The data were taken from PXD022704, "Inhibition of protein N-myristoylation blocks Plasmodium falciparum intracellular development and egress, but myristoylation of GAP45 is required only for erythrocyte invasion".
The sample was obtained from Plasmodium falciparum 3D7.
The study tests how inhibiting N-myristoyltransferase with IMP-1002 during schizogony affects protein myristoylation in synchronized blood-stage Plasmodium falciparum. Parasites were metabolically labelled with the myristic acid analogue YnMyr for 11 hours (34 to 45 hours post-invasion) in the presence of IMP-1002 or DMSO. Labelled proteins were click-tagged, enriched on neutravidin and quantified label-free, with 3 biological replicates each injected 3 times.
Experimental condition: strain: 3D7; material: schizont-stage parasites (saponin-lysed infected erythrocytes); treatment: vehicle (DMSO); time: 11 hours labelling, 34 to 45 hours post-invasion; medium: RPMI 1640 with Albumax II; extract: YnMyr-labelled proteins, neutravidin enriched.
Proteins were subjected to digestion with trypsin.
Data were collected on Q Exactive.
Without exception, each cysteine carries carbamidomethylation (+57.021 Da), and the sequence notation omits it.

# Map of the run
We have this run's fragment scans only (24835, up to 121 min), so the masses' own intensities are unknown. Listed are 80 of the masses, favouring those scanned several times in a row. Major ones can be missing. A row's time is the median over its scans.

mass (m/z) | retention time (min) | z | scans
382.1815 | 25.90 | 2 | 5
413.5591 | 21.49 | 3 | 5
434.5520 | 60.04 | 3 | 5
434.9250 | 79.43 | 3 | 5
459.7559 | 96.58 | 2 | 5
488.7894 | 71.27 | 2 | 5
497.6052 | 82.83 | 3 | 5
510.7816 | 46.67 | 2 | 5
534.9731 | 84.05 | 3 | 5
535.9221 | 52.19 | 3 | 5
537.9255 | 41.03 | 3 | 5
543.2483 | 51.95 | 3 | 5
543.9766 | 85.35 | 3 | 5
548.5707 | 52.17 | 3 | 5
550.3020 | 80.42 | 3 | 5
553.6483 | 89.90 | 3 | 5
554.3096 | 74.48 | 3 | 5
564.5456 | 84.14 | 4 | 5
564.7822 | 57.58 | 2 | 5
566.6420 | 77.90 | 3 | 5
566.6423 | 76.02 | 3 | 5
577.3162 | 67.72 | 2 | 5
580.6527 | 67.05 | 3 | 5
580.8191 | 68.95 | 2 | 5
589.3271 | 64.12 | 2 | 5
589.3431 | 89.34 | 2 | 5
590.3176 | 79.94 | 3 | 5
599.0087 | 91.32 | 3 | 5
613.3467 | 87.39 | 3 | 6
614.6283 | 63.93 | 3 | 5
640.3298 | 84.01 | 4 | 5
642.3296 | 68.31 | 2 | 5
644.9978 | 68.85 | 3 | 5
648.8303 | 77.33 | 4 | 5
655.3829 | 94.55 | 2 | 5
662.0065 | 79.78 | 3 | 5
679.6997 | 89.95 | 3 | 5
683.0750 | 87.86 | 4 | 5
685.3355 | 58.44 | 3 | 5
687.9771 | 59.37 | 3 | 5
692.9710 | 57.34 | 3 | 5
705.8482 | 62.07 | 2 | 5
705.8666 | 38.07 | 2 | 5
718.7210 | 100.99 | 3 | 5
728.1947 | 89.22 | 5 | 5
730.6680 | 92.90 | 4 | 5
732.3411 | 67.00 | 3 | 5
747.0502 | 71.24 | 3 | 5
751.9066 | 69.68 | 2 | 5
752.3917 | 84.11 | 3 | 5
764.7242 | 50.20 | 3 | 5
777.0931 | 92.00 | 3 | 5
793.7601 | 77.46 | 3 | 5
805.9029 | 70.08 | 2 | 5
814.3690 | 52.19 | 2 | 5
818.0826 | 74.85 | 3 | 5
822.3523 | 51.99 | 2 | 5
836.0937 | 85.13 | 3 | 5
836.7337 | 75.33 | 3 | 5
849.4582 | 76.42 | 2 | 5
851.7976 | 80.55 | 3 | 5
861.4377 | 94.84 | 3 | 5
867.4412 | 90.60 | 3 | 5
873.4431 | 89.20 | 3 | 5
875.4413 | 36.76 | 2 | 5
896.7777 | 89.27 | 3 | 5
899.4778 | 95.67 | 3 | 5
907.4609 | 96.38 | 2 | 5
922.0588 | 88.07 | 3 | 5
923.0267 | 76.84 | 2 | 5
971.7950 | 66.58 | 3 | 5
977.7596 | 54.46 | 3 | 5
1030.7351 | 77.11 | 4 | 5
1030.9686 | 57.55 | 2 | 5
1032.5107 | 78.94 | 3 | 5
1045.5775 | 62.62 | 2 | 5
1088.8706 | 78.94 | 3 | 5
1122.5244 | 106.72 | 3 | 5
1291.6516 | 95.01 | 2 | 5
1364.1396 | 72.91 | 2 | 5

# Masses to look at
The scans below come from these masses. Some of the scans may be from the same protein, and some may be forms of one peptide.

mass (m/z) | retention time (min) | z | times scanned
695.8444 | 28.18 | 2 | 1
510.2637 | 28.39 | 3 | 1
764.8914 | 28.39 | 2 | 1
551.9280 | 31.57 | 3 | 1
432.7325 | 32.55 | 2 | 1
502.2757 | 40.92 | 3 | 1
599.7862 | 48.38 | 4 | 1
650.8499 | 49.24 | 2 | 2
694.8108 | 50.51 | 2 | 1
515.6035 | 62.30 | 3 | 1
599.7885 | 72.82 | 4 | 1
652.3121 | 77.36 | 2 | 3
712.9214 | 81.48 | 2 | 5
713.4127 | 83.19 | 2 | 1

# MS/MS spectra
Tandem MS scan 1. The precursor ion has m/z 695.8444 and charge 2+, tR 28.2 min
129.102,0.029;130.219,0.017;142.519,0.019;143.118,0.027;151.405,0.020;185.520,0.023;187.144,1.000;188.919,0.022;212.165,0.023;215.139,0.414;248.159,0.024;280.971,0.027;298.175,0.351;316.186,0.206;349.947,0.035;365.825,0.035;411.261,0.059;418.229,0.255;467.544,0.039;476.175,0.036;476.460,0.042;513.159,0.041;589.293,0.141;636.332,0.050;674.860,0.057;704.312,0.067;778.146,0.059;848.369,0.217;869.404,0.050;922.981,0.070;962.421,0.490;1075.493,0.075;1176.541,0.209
Peak assignments: 187.144 [a2], 962.421 [y10], 215.139 [b2], 298.175 [b3-H2O], 418.229 [y4], 848.369 [y9], 1176.541 [y12], 316.186 [b3], 589.293 [y6], 1075.493 [y11], 704.312 [y7], 411.261 [b4-H2O], 129.102 [y1-H2O]
Candidate sequences:
  TITINGSN[Deamidated]GNPSSK, 0.98
Source protein: Merozoite surface protein P12 (PF12, C6KSX0)

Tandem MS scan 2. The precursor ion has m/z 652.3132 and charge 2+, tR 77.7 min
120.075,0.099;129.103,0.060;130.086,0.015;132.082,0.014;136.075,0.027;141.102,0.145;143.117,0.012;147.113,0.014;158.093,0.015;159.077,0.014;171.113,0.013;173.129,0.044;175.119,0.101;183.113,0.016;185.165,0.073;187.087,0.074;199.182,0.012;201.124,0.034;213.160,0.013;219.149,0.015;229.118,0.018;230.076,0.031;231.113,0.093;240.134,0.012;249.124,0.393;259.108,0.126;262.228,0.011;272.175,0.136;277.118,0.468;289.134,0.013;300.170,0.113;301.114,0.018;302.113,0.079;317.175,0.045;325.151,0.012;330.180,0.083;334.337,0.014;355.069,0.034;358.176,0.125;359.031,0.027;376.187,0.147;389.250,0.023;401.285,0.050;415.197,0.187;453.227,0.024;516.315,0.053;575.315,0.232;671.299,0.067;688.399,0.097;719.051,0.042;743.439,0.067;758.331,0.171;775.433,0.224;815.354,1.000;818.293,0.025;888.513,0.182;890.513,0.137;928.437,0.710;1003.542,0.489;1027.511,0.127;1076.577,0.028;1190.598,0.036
Peak assignments: 815.354 [y7], 928.437 [y8], 277.118 [b2], 249.124 [a2], 758.331 [y6], 376.187 [b3], 1027.511 [y9], 259.108 [b2-H2O], 358.176 [b3-H2O], 175.119 [y1], 185.165 [internal-VI-CO], 671.299 [y5], 453.227 [y3], 158.093 [y1-NH3], 289.134 [y2-NH3], 213.160 [internal-VI], 171.113 [internal-IG], 143.117 [internal-IG-CO]
Candidate sequences:
  EFVIGSSMFMR, 0.99
Source protein: Merozoite surface protein P12 (PF12, C6KSX0)
Probably co-isolated: LWDLSLGETIR, 2+, precursor 651.86. Ions: 300.170 [b2], 389.250 [y3], 415.197 [b3], 575.315 [y5], 688.399 [y6], 775.433 [y7], 888.513 [y8], 1003.542 [y9]

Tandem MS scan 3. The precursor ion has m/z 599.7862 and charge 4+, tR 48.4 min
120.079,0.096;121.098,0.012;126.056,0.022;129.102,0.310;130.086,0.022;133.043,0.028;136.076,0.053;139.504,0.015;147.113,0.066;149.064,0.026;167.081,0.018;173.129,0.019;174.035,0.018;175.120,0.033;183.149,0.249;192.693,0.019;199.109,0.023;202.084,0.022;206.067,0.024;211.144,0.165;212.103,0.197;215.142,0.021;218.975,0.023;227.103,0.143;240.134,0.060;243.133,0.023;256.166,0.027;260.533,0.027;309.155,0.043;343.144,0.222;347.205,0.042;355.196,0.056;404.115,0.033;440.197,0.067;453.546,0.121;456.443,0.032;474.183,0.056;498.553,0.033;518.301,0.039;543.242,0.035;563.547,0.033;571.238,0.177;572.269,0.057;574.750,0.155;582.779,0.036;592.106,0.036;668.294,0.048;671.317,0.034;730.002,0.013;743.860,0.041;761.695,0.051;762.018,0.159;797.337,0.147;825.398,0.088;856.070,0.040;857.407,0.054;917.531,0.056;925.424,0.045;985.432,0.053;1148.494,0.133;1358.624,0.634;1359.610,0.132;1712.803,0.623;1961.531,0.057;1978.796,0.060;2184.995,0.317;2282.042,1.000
Peak assignments: 1358.624 [y10], 1712.803 [y13], 129.102 [y1-H2O], 183.149 [a2], 343.144 [internal-PNM], 571.238 [internal-PPNMM], 211.144 [b2], 574.750 [y8²⁺], 1148.494 [y8], 453.546 [y10³⁺], 120.079 [imm(F)], 825.398 [y6], 440.197 [internal-PPNM], 147.113 [y1], 474.183 [internal-PNMM], 355.196 [internal-PEK], 136.076 [imm(Y)], 985.432 [y7], 761.695 [y18³⁺], 668.294 [internal-PPNMMP], 309.155 [internal-PPN], 743.860 [y11²⁺], 518.301 [y4], 133.043 [imm(C(cam))], 130.086 [y1-NH3]
Candidate sequences:
  IPPNMMPEKPIYCFCENKK, 0.99
Source protein: Merozoite surface protein P12 (PF12, C6KSX0)

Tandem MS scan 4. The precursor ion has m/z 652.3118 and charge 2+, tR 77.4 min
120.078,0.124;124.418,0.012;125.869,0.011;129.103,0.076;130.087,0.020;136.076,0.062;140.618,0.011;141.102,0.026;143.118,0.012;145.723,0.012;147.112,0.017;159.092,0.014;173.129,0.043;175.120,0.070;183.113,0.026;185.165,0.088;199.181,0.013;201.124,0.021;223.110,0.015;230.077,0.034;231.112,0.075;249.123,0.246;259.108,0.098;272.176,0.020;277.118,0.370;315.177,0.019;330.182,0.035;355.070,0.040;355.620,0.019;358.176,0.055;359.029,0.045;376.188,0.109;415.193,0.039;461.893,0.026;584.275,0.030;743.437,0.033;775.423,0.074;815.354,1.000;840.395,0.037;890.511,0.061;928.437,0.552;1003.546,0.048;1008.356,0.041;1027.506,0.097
Same precursor as scan 2 and at about the same time. Recurring here: that scan's b2, b3, y1, y7, y8 and y9.
Peak assignments: 815.354 [y7], 928.437 [y8], 277.118 [b2], 249.123 [a2], 376.188 [b3], 259.108 [b2-H2O], 1027.506 [y9], 175.120 [y1], 358.176 [b3-H2O], 584.275 [y4]
Candidate sequences:
  EFVIGSSMFMR, 0.99
Source protein: Merozoite surface protein P12 (PF12, C6KSX0)

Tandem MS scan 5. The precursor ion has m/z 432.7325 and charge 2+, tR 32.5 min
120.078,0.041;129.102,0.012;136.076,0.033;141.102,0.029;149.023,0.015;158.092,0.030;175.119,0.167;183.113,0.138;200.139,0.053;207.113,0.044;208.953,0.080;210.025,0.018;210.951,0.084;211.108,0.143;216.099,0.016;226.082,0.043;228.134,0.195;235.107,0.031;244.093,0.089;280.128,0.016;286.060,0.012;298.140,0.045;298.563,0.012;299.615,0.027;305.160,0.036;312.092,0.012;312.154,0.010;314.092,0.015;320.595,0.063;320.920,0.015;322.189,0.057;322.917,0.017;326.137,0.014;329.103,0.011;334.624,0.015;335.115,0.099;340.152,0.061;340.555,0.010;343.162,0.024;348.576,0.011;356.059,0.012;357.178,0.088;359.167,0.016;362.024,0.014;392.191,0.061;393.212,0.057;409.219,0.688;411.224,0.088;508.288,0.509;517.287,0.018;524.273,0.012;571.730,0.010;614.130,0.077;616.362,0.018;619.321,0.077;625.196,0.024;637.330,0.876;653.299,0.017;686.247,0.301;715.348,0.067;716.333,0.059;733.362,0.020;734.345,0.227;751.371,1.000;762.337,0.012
Peak assignments: 751.371 [y6], 637.330 [y5], 409.219 [y3], 508.288 [y4], 734.345 [y6-NH3], 228.134 [b2], 175.119 [y1], 211.108 [b2-NH3], 244.093 [internal-NE], 357.178 [b3], 619.321 [y5-H2O], 340.152 [b3-NH3], 392.191 [y3-NH3], 322.189 [y2], 200.139 [a2], 207.113 [internal-SF-CO], 226.082 [internal-NE-H2O], 305.160 [y2-NH3], 235.107 [internal-SF], 158.092 [y1-NH3], 343.162 [internal-NEV], 733.362 [y6-H2O], 216.099 [internal-NE-CO]
Candidate sequences:
  INEVSFR, 0.99
Source protein: Merozoite surface protein P12 (PF12, C6KSX0)

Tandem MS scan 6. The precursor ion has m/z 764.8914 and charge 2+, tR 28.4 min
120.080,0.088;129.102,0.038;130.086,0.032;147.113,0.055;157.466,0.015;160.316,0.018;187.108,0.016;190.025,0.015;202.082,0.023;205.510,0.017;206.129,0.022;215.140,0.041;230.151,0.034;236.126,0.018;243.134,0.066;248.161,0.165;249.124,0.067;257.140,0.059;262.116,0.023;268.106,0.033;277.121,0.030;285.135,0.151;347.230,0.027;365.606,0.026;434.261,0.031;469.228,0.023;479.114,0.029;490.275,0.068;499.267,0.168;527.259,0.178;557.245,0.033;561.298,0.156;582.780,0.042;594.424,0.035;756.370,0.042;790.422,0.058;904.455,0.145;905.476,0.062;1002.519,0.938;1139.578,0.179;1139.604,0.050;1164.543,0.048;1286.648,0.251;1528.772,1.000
Peak assignments: 1528.772 [p], 1002.519 [y9], 1286.648 [y11], 1139.578 [y10], 527.259 [b4], 499.267 [a4], 248.161 [y2], 285.135 [internal-FH], 120.080 [imm(F)], 243.134 [b2], 905.476 [y8], 257.140 [internal-FH-CO], 147.113 [y1], 1164.543 [b10-H2O], 756.370 [p-NH3²⁺], 582.780 [b10-H2O²⁺], 215.140 [a2], 129.102 [y1-H2O], 230.151 [y2-H2O], 130.086 [y1-NH3], 434.261 [y4], 347.230 [y3], 187.108 [internal-SV]
Candidate sequences:
  LEFHPNQQTSVTK, 0.99
Source protein: Merozoite surface protein P12 (PF12, C6KSX0)

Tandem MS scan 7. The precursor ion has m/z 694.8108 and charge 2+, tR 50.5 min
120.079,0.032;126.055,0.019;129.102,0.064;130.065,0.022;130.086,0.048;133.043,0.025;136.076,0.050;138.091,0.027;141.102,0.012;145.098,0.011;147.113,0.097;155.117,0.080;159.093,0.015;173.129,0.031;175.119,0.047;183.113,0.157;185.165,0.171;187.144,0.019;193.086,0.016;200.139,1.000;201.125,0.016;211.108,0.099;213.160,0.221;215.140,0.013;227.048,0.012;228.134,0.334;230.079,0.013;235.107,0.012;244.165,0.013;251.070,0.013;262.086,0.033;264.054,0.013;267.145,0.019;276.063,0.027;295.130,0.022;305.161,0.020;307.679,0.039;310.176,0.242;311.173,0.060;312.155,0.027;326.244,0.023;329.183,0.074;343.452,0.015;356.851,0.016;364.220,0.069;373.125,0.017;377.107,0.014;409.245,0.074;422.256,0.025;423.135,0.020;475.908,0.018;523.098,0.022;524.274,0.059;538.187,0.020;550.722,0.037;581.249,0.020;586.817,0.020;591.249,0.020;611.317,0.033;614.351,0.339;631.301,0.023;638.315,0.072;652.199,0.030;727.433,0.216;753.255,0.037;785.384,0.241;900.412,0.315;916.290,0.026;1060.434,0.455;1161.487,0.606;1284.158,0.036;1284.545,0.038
Peak assignments: 200.139 [a2], 1161.487 [y9], 1060.434 [y8], 228.134 [b2], 900.412 [y7], 310.176 [y2], 785.384 [y6], 211.108 [b2-NH3], 147.113 [y1], 329.183 [b3], 409.245 [y3], 638.315 [y5], 129.102 [y1-H2O], 311.173 [b3-H2O], 524.274 [y4], 136.076 [imm(Y)], 130.086 [y1-NH3], 262.086 [internal-TC], 120.079 [imm(F)], 276.063 [internal-CD], 312.155 [b3-NH3], 133.043 [imm(C(cam))], 581.249 [y9²⁺], 423.135 [internal-CDF], 187.144 [internal-LT-CO], 215.140 [internal-LT], 230.079 [internal-ND]
Candidate sequences:
  NLTCDFNDVYK, 0.99
Source protein: Merozoite surface protein P12 (PF12, C6KSX0)

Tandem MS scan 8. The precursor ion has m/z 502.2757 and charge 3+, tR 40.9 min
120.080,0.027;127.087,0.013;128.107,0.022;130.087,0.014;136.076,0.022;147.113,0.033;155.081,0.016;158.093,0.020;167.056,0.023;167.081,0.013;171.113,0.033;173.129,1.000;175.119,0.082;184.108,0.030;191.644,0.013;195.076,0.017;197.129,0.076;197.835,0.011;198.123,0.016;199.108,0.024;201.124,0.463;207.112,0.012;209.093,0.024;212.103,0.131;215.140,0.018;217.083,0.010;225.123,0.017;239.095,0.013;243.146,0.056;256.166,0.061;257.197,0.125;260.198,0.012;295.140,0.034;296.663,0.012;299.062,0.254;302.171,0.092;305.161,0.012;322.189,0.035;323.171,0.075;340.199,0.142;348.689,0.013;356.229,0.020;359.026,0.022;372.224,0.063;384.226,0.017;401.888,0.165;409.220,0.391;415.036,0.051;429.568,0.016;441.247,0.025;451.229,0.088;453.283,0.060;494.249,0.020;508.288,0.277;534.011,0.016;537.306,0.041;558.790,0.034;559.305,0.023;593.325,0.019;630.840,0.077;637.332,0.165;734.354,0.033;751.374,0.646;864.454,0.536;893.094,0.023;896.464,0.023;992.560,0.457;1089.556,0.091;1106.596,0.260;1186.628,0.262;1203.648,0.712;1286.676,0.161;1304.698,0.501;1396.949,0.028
Compared with scan 5, the neutral mass is about 640.35 Da heavier. Shared peaks include scan 5's y1, y2, y3, y4, y5 and y6.
Peak assignments: 173.129 [a2], 1203.648 [y10], 751.374 [y6], 864.454 [y7], 1304.698 [y11], 201.124 [b2], 992.560 [y8], 409.220 [y3], 508.288 [y4], 1186.628 [y10-NH3], 1106.596 [y9], 401.888 [y10³⁺], 637.332 [y5], 1286.676 [y11-H2O], 340.199 [internal-PNK], 212.103 [internal-PN], 302.171 [b3], 175.119 [y1], 197.129 [internal-LT-H2O], 453.283 [internal-PNKI], 243.146 [internal-NK], 322.189 [y2], 734.354 [y6-NH3], 171.113 [internal-TP-CO], 184.108 [internal-PN-CO], 120.080 [imm(F)], 441.247 [internal-TPNK], 199.108 [internal-TP], 356.229 [internal-NKI], 158.093 [y1-NH3], 593.325 [y10-H2O²⁺], 215.140 [internal-LT], 305.161 [y2-NH3]
Candidate sequences:
  SLTPNKINEVSFR, 0.99
Source protein: Merozoite surface protein P12 (PF12, C6KSX0)

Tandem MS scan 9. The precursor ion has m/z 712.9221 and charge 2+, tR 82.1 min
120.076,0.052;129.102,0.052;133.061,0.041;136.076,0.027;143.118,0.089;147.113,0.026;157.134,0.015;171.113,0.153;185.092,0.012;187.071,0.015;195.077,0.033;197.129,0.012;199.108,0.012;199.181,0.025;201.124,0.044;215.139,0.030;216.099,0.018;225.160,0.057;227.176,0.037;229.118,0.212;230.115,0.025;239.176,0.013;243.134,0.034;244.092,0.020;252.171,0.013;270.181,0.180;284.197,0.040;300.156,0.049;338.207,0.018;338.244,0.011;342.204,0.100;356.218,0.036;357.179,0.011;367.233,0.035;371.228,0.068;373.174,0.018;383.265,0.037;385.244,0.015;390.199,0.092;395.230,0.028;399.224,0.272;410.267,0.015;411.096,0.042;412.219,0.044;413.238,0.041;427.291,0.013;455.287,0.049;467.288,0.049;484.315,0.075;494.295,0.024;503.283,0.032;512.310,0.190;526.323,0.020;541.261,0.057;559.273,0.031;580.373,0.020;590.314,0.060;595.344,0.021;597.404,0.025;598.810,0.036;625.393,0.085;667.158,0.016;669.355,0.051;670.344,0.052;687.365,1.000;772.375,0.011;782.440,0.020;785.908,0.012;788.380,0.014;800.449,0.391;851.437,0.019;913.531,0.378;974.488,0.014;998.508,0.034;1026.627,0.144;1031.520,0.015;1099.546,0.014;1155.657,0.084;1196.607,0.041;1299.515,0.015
Peak assignments: 687.365 [y6], 800.449 [y7], 913.531 [y8], 399.224 [b4], 229.118 [internal-VE], 512.310 [b5], 270.181 [b3], 171.113 [b2], 1026.627 [y9], 342.204 [internal-IVE], 390.199 [y3], 143.118 [a2], 625.393 [b6], 1155.657 [y10], 484.315 [a5], 371.228 [a4], 590.314 [y5], 541.261 [internal-PSLNE], 670.344 [y6-NH3], 129.102 [y1-H2O], 669.355 [y6-H2O], 455.287 [internal-IVEI], 412.219 [internal-PSLN], 201.124 [internal-SL], 227.176 [internal-II], 356.218 [internal-EII], 243.134 [internal-EI], 503.283 [y4], 215.139 [internal-EI-CO], 147.113 [y1], 199.181 [internal-II-CO], 494.295 [b5-H2O], 244.092 [internal-NE], 782.440 [y7-H2O], 338.207 [internal-EII-H2O], 373.174 [y3-NH3], 216.099 [internal-NE-CO], 252.171 [b3-H2O], 185.092 [internal-PS], 357.179 [internal-LNE]
Candidate sequences:
  GIVEIIIPSLNEK, 0.99
Source protein: Merozoite surface protein P12 (PF12, C6KSX0)

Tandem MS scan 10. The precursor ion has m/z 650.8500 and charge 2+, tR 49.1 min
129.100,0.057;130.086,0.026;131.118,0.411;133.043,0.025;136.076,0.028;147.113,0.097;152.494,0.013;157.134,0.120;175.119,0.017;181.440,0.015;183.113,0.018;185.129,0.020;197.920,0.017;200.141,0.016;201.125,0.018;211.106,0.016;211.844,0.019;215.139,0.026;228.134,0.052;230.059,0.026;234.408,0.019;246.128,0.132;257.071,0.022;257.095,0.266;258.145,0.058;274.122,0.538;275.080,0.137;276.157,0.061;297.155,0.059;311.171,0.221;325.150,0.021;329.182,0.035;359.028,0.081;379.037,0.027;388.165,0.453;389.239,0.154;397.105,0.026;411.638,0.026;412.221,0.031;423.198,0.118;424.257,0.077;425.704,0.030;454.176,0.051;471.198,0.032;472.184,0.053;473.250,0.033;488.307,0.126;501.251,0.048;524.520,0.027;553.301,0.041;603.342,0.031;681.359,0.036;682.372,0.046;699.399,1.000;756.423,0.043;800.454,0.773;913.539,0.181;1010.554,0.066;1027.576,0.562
Peak assignments: 699.399 [y6], 800.454 [y7], 1027.576 [y9], 274.122 [b2], 388.165 [b3], 311.171 [internal-PNV], 913.539 [y8], 389.239 [y3], 275.080 [internal-CN], 246.128 [a2], 488.307 [y4], 147.113 [y1], 424.257 [internal-PNVL], 1010.554 [y9-NH3], 276.157 [y2], 258.145 [y2-H2O], 129.100 [y1-H2O], 228.134 [internal-NL], 501.251 [b4], 682.372 [y6-NH3], 553.301 [internal-PNVLE], 329.182 [internal-NLT], 473.250 [a4], 412.221 [internal-TPNV], 215.139 [internal-LT], 130.086 [y1-NH3], 133.043 [imm(C(cam))]
Candidate sequences:
  LCNLTPNVLEK, 0.99
Source protein: Merozoite surface protein P12 (PF12, C6KSX0)

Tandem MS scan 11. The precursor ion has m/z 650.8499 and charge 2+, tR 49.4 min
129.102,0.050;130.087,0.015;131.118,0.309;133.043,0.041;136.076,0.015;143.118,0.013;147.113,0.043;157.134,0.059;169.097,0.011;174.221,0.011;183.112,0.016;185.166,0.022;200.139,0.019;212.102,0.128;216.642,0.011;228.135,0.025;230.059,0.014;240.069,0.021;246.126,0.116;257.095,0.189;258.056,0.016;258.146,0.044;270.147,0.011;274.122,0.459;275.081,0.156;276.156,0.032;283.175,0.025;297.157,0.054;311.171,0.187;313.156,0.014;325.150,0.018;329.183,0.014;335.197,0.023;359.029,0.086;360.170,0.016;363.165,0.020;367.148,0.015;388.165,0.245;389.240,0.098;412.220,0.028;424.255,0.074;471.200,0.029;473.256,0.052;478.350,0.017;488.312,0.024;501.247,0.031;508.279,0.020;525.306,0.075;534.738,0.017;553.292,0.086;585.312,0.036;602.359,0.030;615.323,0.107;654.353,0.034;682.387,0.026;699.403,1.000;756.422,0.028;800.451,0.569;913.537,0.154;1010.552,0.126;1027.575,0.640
The same precursor as scan 10 and at about the same time. Shared peaks include that scan's y1, y2, y3, y4, y6, y7, y8 and y9.
Peak assignments: 699.403 [y6], 1027.575 [y9], 800.451 [y7], 274.122 [b2], 388.165 [b3], 311.171 [internal-PNV], 275.081 [internal-CN], 913.537 [y8], 212.102 [internal-PN], 1010.552 [y9-NH3], 246.126 [a2], 389.240 [y3], 424.255 [internal-PNVL], 473.256 [a4], 129.102 [y1-H2O], 258.146 [y2-H2O], 147.113 [y1], 133.043 [imm(C(cam))], 276.156 [y2], 501.247 [b4], 602.359 [y5], 412.220 [internal-TPNV], 228.135 [internal-NL], 488.312 [y4], 200.139 [internal-NL-CO], 360.170 [a3], 130.087 [y1-NH3], 329.183 [internal-NLT]
Candidate sequences:
  LCNLTPNVLEK, 0.99
Source protein: Merozoite surface protein P12 (PF12, C6KSX0)

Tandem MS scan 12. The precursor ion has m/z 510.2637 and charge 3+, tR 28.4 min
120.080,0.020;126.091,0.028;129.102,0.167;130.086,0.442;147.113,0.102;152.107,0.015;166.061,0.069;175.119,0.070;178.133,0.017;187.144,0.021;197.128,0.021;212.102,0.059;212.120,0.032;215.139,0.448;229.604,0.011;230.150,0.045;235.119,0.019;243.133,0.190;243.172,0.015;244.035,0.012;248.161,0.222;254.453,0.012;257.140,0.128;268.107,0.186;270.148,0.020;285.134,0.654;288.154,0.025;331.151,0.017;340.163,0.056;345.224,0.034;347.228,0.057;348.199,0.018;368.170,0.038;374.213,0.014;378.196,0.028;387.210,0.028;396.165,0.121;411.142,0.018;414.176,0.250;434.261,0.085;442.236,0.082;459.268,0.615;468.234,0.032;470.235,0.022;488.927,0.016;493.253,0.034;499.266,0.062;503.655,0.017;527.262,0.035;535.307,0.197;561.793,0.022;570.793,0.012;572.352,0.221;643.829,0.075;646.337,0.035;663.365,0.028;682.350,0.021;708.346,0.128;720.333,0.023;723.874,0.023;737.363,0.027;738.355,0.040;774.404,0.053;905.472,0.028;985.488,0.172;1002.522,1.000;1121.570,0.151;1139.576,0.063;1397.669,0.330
Same neutral mass as scan 6, in a different charge state and at about the same time. The peaks in common include scan 6's b4, y1, y2, y3, y4, y8, y9 and y10.
Peak assignments: 1002.522 [y9], 285.134 [internal-FH], 215.139 [a2], 130.086 [y1-NH3], 1397.669 [y12-H2O], 414.176 [internal-EFH], 248.161 [y2], 535.307 [y5], 243.133 [b2], 985.488 [y9-NH3], 129.102 [y1-H2O], 1121.570 [y10-H2O], 257.140 [internal-FH-CO], 708.346 [y12²⁺], 396.165 [internal-EFH-H2O], 147.113 [y1], 434.261 [y4], 643.829 [y11²⁺], 1139.576 [y10], 499.266 [a4], 212.102 [internal-PN], 347.228 [y3], 340.163 [internal-PNQ], 774.404 [y7-NH3], 230.150 [y2-H2O], 738.355 [b6], 646.337 [y6-NH3], 527.262 [b4], 493.253 [y9-NH3²⁺], 387.210 [y7-H2O²⁺], 905.472 [y8], 663.365 [y6], 288.154 [internal-TSV], 120.080 [imm(F)], 235.119 [internal-HP]
Candidate sequences:
  LEFHPNQQTSVTK, 0.99
Source protein: Merozoite surface protein P12 (PF12, C6KSX0)

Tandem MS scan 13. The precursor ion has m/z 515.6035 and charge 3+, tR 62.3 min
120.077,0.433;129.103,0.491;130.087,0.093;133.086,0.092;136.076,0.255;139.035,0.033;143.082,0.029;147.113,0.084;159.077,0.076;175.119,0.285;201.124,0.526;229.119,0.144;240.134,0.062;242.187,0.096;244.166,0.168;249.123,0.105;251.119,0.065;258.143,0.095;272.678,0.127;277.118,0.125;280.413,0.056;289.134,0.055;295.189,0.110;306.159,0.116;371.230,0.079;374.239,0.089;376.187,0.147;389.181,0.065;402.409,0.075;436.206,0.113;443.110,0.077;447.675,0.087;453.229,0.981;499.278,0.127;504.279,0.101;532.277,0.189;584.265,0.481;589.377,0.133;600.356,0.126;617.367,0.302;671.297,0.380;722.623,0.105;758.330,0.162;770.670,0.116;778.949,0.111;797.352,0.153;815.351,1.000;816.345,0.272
Against scan 2, the neutral mass is about 241.18 Da heavier. The peaks in common include that scan's y1, y3, y5, y6 and y7. Moved by the same mass: that scan's b3 to 617.367 (b5 here).
Peak assignments: 815.351 [y7], 453.229 [y3], 584.265 [y4], 671.297 [y5], 617.367 [b5], 175.119 [y1], 758.330 [y6], 797.352 [y7-H2O], 376.187 [internal-EFV], 277.118 [internal-EF], 306.159 [y2], 436.206 [y3-NH3], 249.123 [internal-EF-CO], 504.279 [internal-KEFV], 242.187 [b2], 258.143 [internal-KE], 371.230 [b3], 240.134 [internal-KE-H2O], 289.134 [y2-NH3]
Candidate sequences:
  IKEFVIGSSMFMR, 0.99
Source protein: Merozoite surface protein P12 (PF12, C6KSX0)

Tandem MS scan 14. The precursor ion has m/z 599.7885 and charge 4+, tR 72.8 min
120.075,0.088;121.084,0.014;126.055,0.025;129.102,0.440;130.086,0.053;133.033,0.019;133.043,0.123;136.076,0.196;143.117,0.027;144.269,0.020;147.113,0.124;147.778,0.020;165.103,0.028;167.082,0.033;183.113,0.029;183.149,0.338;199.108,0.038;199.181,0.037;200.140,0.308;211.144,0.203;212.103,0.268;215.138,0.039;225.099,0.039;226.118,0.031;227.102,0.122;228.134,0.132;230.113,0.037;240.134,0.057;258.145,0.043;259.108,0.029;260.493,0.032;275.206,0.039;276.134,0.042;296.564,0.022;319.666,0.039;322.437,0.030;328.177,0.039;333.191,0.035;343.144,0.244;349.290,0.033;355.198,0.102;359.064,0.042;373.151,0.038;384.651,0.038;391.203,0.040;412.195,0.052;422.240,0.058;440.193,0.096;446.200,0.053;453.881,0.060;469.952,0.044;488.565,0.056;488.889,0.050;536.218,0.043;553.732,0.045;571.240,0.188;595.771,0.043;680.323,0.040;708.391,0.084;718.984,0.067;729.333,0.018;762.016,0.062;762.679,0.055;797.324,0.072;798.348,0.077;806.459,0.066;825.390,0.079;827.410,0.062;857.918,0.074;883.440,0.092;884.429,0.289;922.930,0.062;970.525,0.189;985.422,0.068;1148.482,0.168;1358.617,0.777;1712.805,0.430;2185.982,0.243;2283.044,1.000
Same precursor as scan 3, but 24 min later. The peaks in common include scan 3's b2, y1, y6, y7, y8, y10 and y13.
Peak assignments: 2283.044 [y18], 1358.617 [y10], 129.102 [y1-H2O], 1712.805 [y13], 183.149 [a2], 212.103 [internal-PN], 343.144 [internal-PNM], 2185.982 [y17], 211.144 [b2], 136.076 [imm(Y)], 1148.482 [y8], 147.113 [y1], 133.043 [imm(C(cam))], 227.102 [internal-PE], 355.198 [internal-PEK], 440.193 [internal-PPNM], 825.390 [y6], 985.422 [y7], 422.240 [b4], 240.134 [internal-EK-H2O], 130.086 [y1-NH3], 258.145 [internal-EK], 275.206 [y2], 199.108 [internal-PE-CO], 729.333 [y17³⁺]
Candidate sequences:
  IPPNMMPEKPIYCFCENKK, 0.99
Source protein: Merozoite surface protein P12 (PF12, C6KSX0)

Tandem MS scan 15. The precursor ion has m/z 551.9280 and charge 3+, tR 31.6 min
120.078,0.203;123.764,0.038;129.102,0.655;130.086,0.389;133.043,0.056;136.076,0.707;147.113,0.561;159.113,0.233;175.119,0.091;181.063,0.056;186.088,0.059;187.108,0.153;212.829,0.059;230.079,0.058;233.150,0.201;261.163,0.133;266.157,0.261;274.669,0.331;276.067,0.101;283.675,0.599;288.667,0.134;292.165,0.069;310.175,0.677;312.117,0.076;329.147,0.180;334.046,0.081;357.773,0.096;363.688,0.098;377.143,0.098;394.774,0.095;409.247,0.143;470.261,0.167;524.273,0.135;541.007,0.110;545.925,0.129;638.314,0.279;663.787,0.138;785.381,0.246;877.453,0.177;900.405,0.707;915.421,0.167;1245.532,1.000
Compared with scan 7, this peptide measures about 265.16 Da heavier. Recurring here: that scan's y1, y2, y3, y4, y5, y6 and y7.
Peak assignments: 1245.532 [b10], 136.076 [imm(Y)], 900.405 [y7], 310.175 [y2], 129.102 [y1-H2O], 147.113 [y1], 130.086 [y1-NH3], 638.314 [y5], 266.157 [b2], 785.381 [y6], 120.078 [imm(F)], 329.147 [internal-NDV], 409.247 [y3], 663.787 [b11-H2O²⁺], 524.273 [y4], 288.667 [b5-H2O²⁺], 545.925 [p-H2O³⁺], 276.067 [internal-CD], 377.143 [internal-DFN], 292.165 [y2-H2O], 133.043 [imm(C(cam))]
Candidate sequences:
  HKNLTCDFNDVYK, 0.99
Source protein: Merozoite surface protein P12 (PF12, C6KSX0)

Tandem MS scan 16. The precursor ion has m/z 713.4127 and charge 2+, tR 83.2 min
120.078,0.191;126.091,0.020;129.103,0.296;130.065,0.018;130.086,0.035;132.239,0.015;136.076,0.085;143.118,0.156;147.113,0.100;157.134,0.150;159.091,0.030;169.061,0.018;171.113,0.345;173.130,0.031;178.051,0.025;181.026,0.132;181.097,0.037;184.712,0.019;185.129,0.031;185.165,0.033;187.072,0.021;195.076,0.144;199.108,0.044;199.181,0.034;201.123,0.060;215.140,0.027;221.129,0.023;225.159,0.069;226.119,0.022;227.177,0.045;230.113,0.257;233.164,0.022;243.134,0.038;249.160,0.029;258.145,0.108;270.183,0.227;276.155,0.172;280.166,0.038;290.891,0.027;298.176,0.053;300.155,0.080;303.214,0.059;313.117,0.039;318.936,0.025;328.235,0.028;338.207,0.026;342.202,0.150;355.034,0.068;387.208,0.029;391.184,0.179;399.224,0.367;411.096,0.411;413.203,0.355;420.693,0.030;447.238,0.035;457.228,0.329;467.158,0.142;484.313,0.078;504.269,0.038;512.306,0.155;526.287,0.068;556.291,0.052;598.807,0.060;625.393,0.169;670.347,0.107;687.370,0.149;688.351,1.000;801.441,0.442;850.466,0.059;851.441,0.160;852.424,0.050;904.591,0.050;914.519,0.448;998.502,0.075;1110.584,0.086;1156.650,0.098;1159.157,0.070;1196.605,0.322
Against scan 9, this peptide measures about 0.98 Da heavier. The peaks in common include scan 9's b2, b3, b4, b5, b6 and y1. Shifted by that mass: scan 9's y3 to 391.184, y4 to 504.269, y6 to 688.351, y7 to 801.441, y8 to 914.519.
Peak assignments: 688.351 [y6], 914.519 [y8], 801.441 [y7], 399.224 [b4], 413.203 [internal-PSLN[Deamidated]], 171.113 [b2], 129.103 [y1-H2O], 270.183 [b3], 391.184 [y3], 276.155 [y2], 625.393 [b6], 143.118 [a2], 512.306 [b5], 342.202 [internal-IVE], 258.145 [y2-H2O], 670.347 [y6-H2O], 147.113 [y1], 1156.650 [y10], 484.313 [a5], 201.123 [internal-SL], 298.176 [internal-IPS], 227.177 [internal-II], 280.166 [internal-IPS-H2O], 243.134 [internal-EI], 504.269 [y4], 130.086 [y1-NH3], 199.181 [internal-II-CO], 173.130 [internal-SL-CO], 215.140 [internal-EI-CO]
Candidate sequences:
  GIVEIIIPSLN[Deamidated]EK, 0.99
Source protein: Merozoite surface protein P12 (PF12, C6KSX0)

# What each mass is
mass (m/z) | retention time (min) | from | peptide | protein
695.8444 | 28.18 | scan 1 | TITINGSN[Deamidated]GNPSSK | PF12
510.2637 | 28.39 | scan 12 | LEFHPNQQTSVTK | PF12
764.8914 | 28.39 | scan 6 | LEFHPNQQTSVTK | PF12
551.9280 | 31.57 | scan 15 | HKNLTCDFNDVYK | PF12
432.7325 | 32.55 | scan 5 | INEVSFR | PF12
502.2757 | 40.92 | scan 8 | SLTPNKINEVSFR | PF12
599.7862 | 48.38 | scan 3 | IPPNMMPEKPIYCFCENKK | PF12
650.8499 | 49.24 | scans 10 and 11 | LCNLTPNVLEK | PF12
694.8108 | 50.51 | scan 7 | NLTCDFNDVYK | PF12
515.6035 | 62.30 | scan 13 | IKEFVIGSSMFMR | PF12
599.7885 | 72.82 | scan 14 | IPPNMMPEKPIYCFCENKK | PF12
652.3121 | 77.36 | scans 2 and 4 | EFVIGSSMFMR | PF12
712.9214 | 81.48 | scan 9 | GIVEIIIPSLNEK | PF12
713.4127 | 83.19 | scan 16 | GIVEIIIPSLN[Deamidated]EK | PF12

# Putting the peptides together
- Scans 1, 2, 3, 4, 5, 6, 7, 8, 9, 10, 11, 12, 13, 14, 15 and 16: 11 peptides of Merozoite surface protein P12 (PF12, C6KSX0). These scans cover residues 26-62, 97-109, 111-156 and 163-175 of its 347 residues.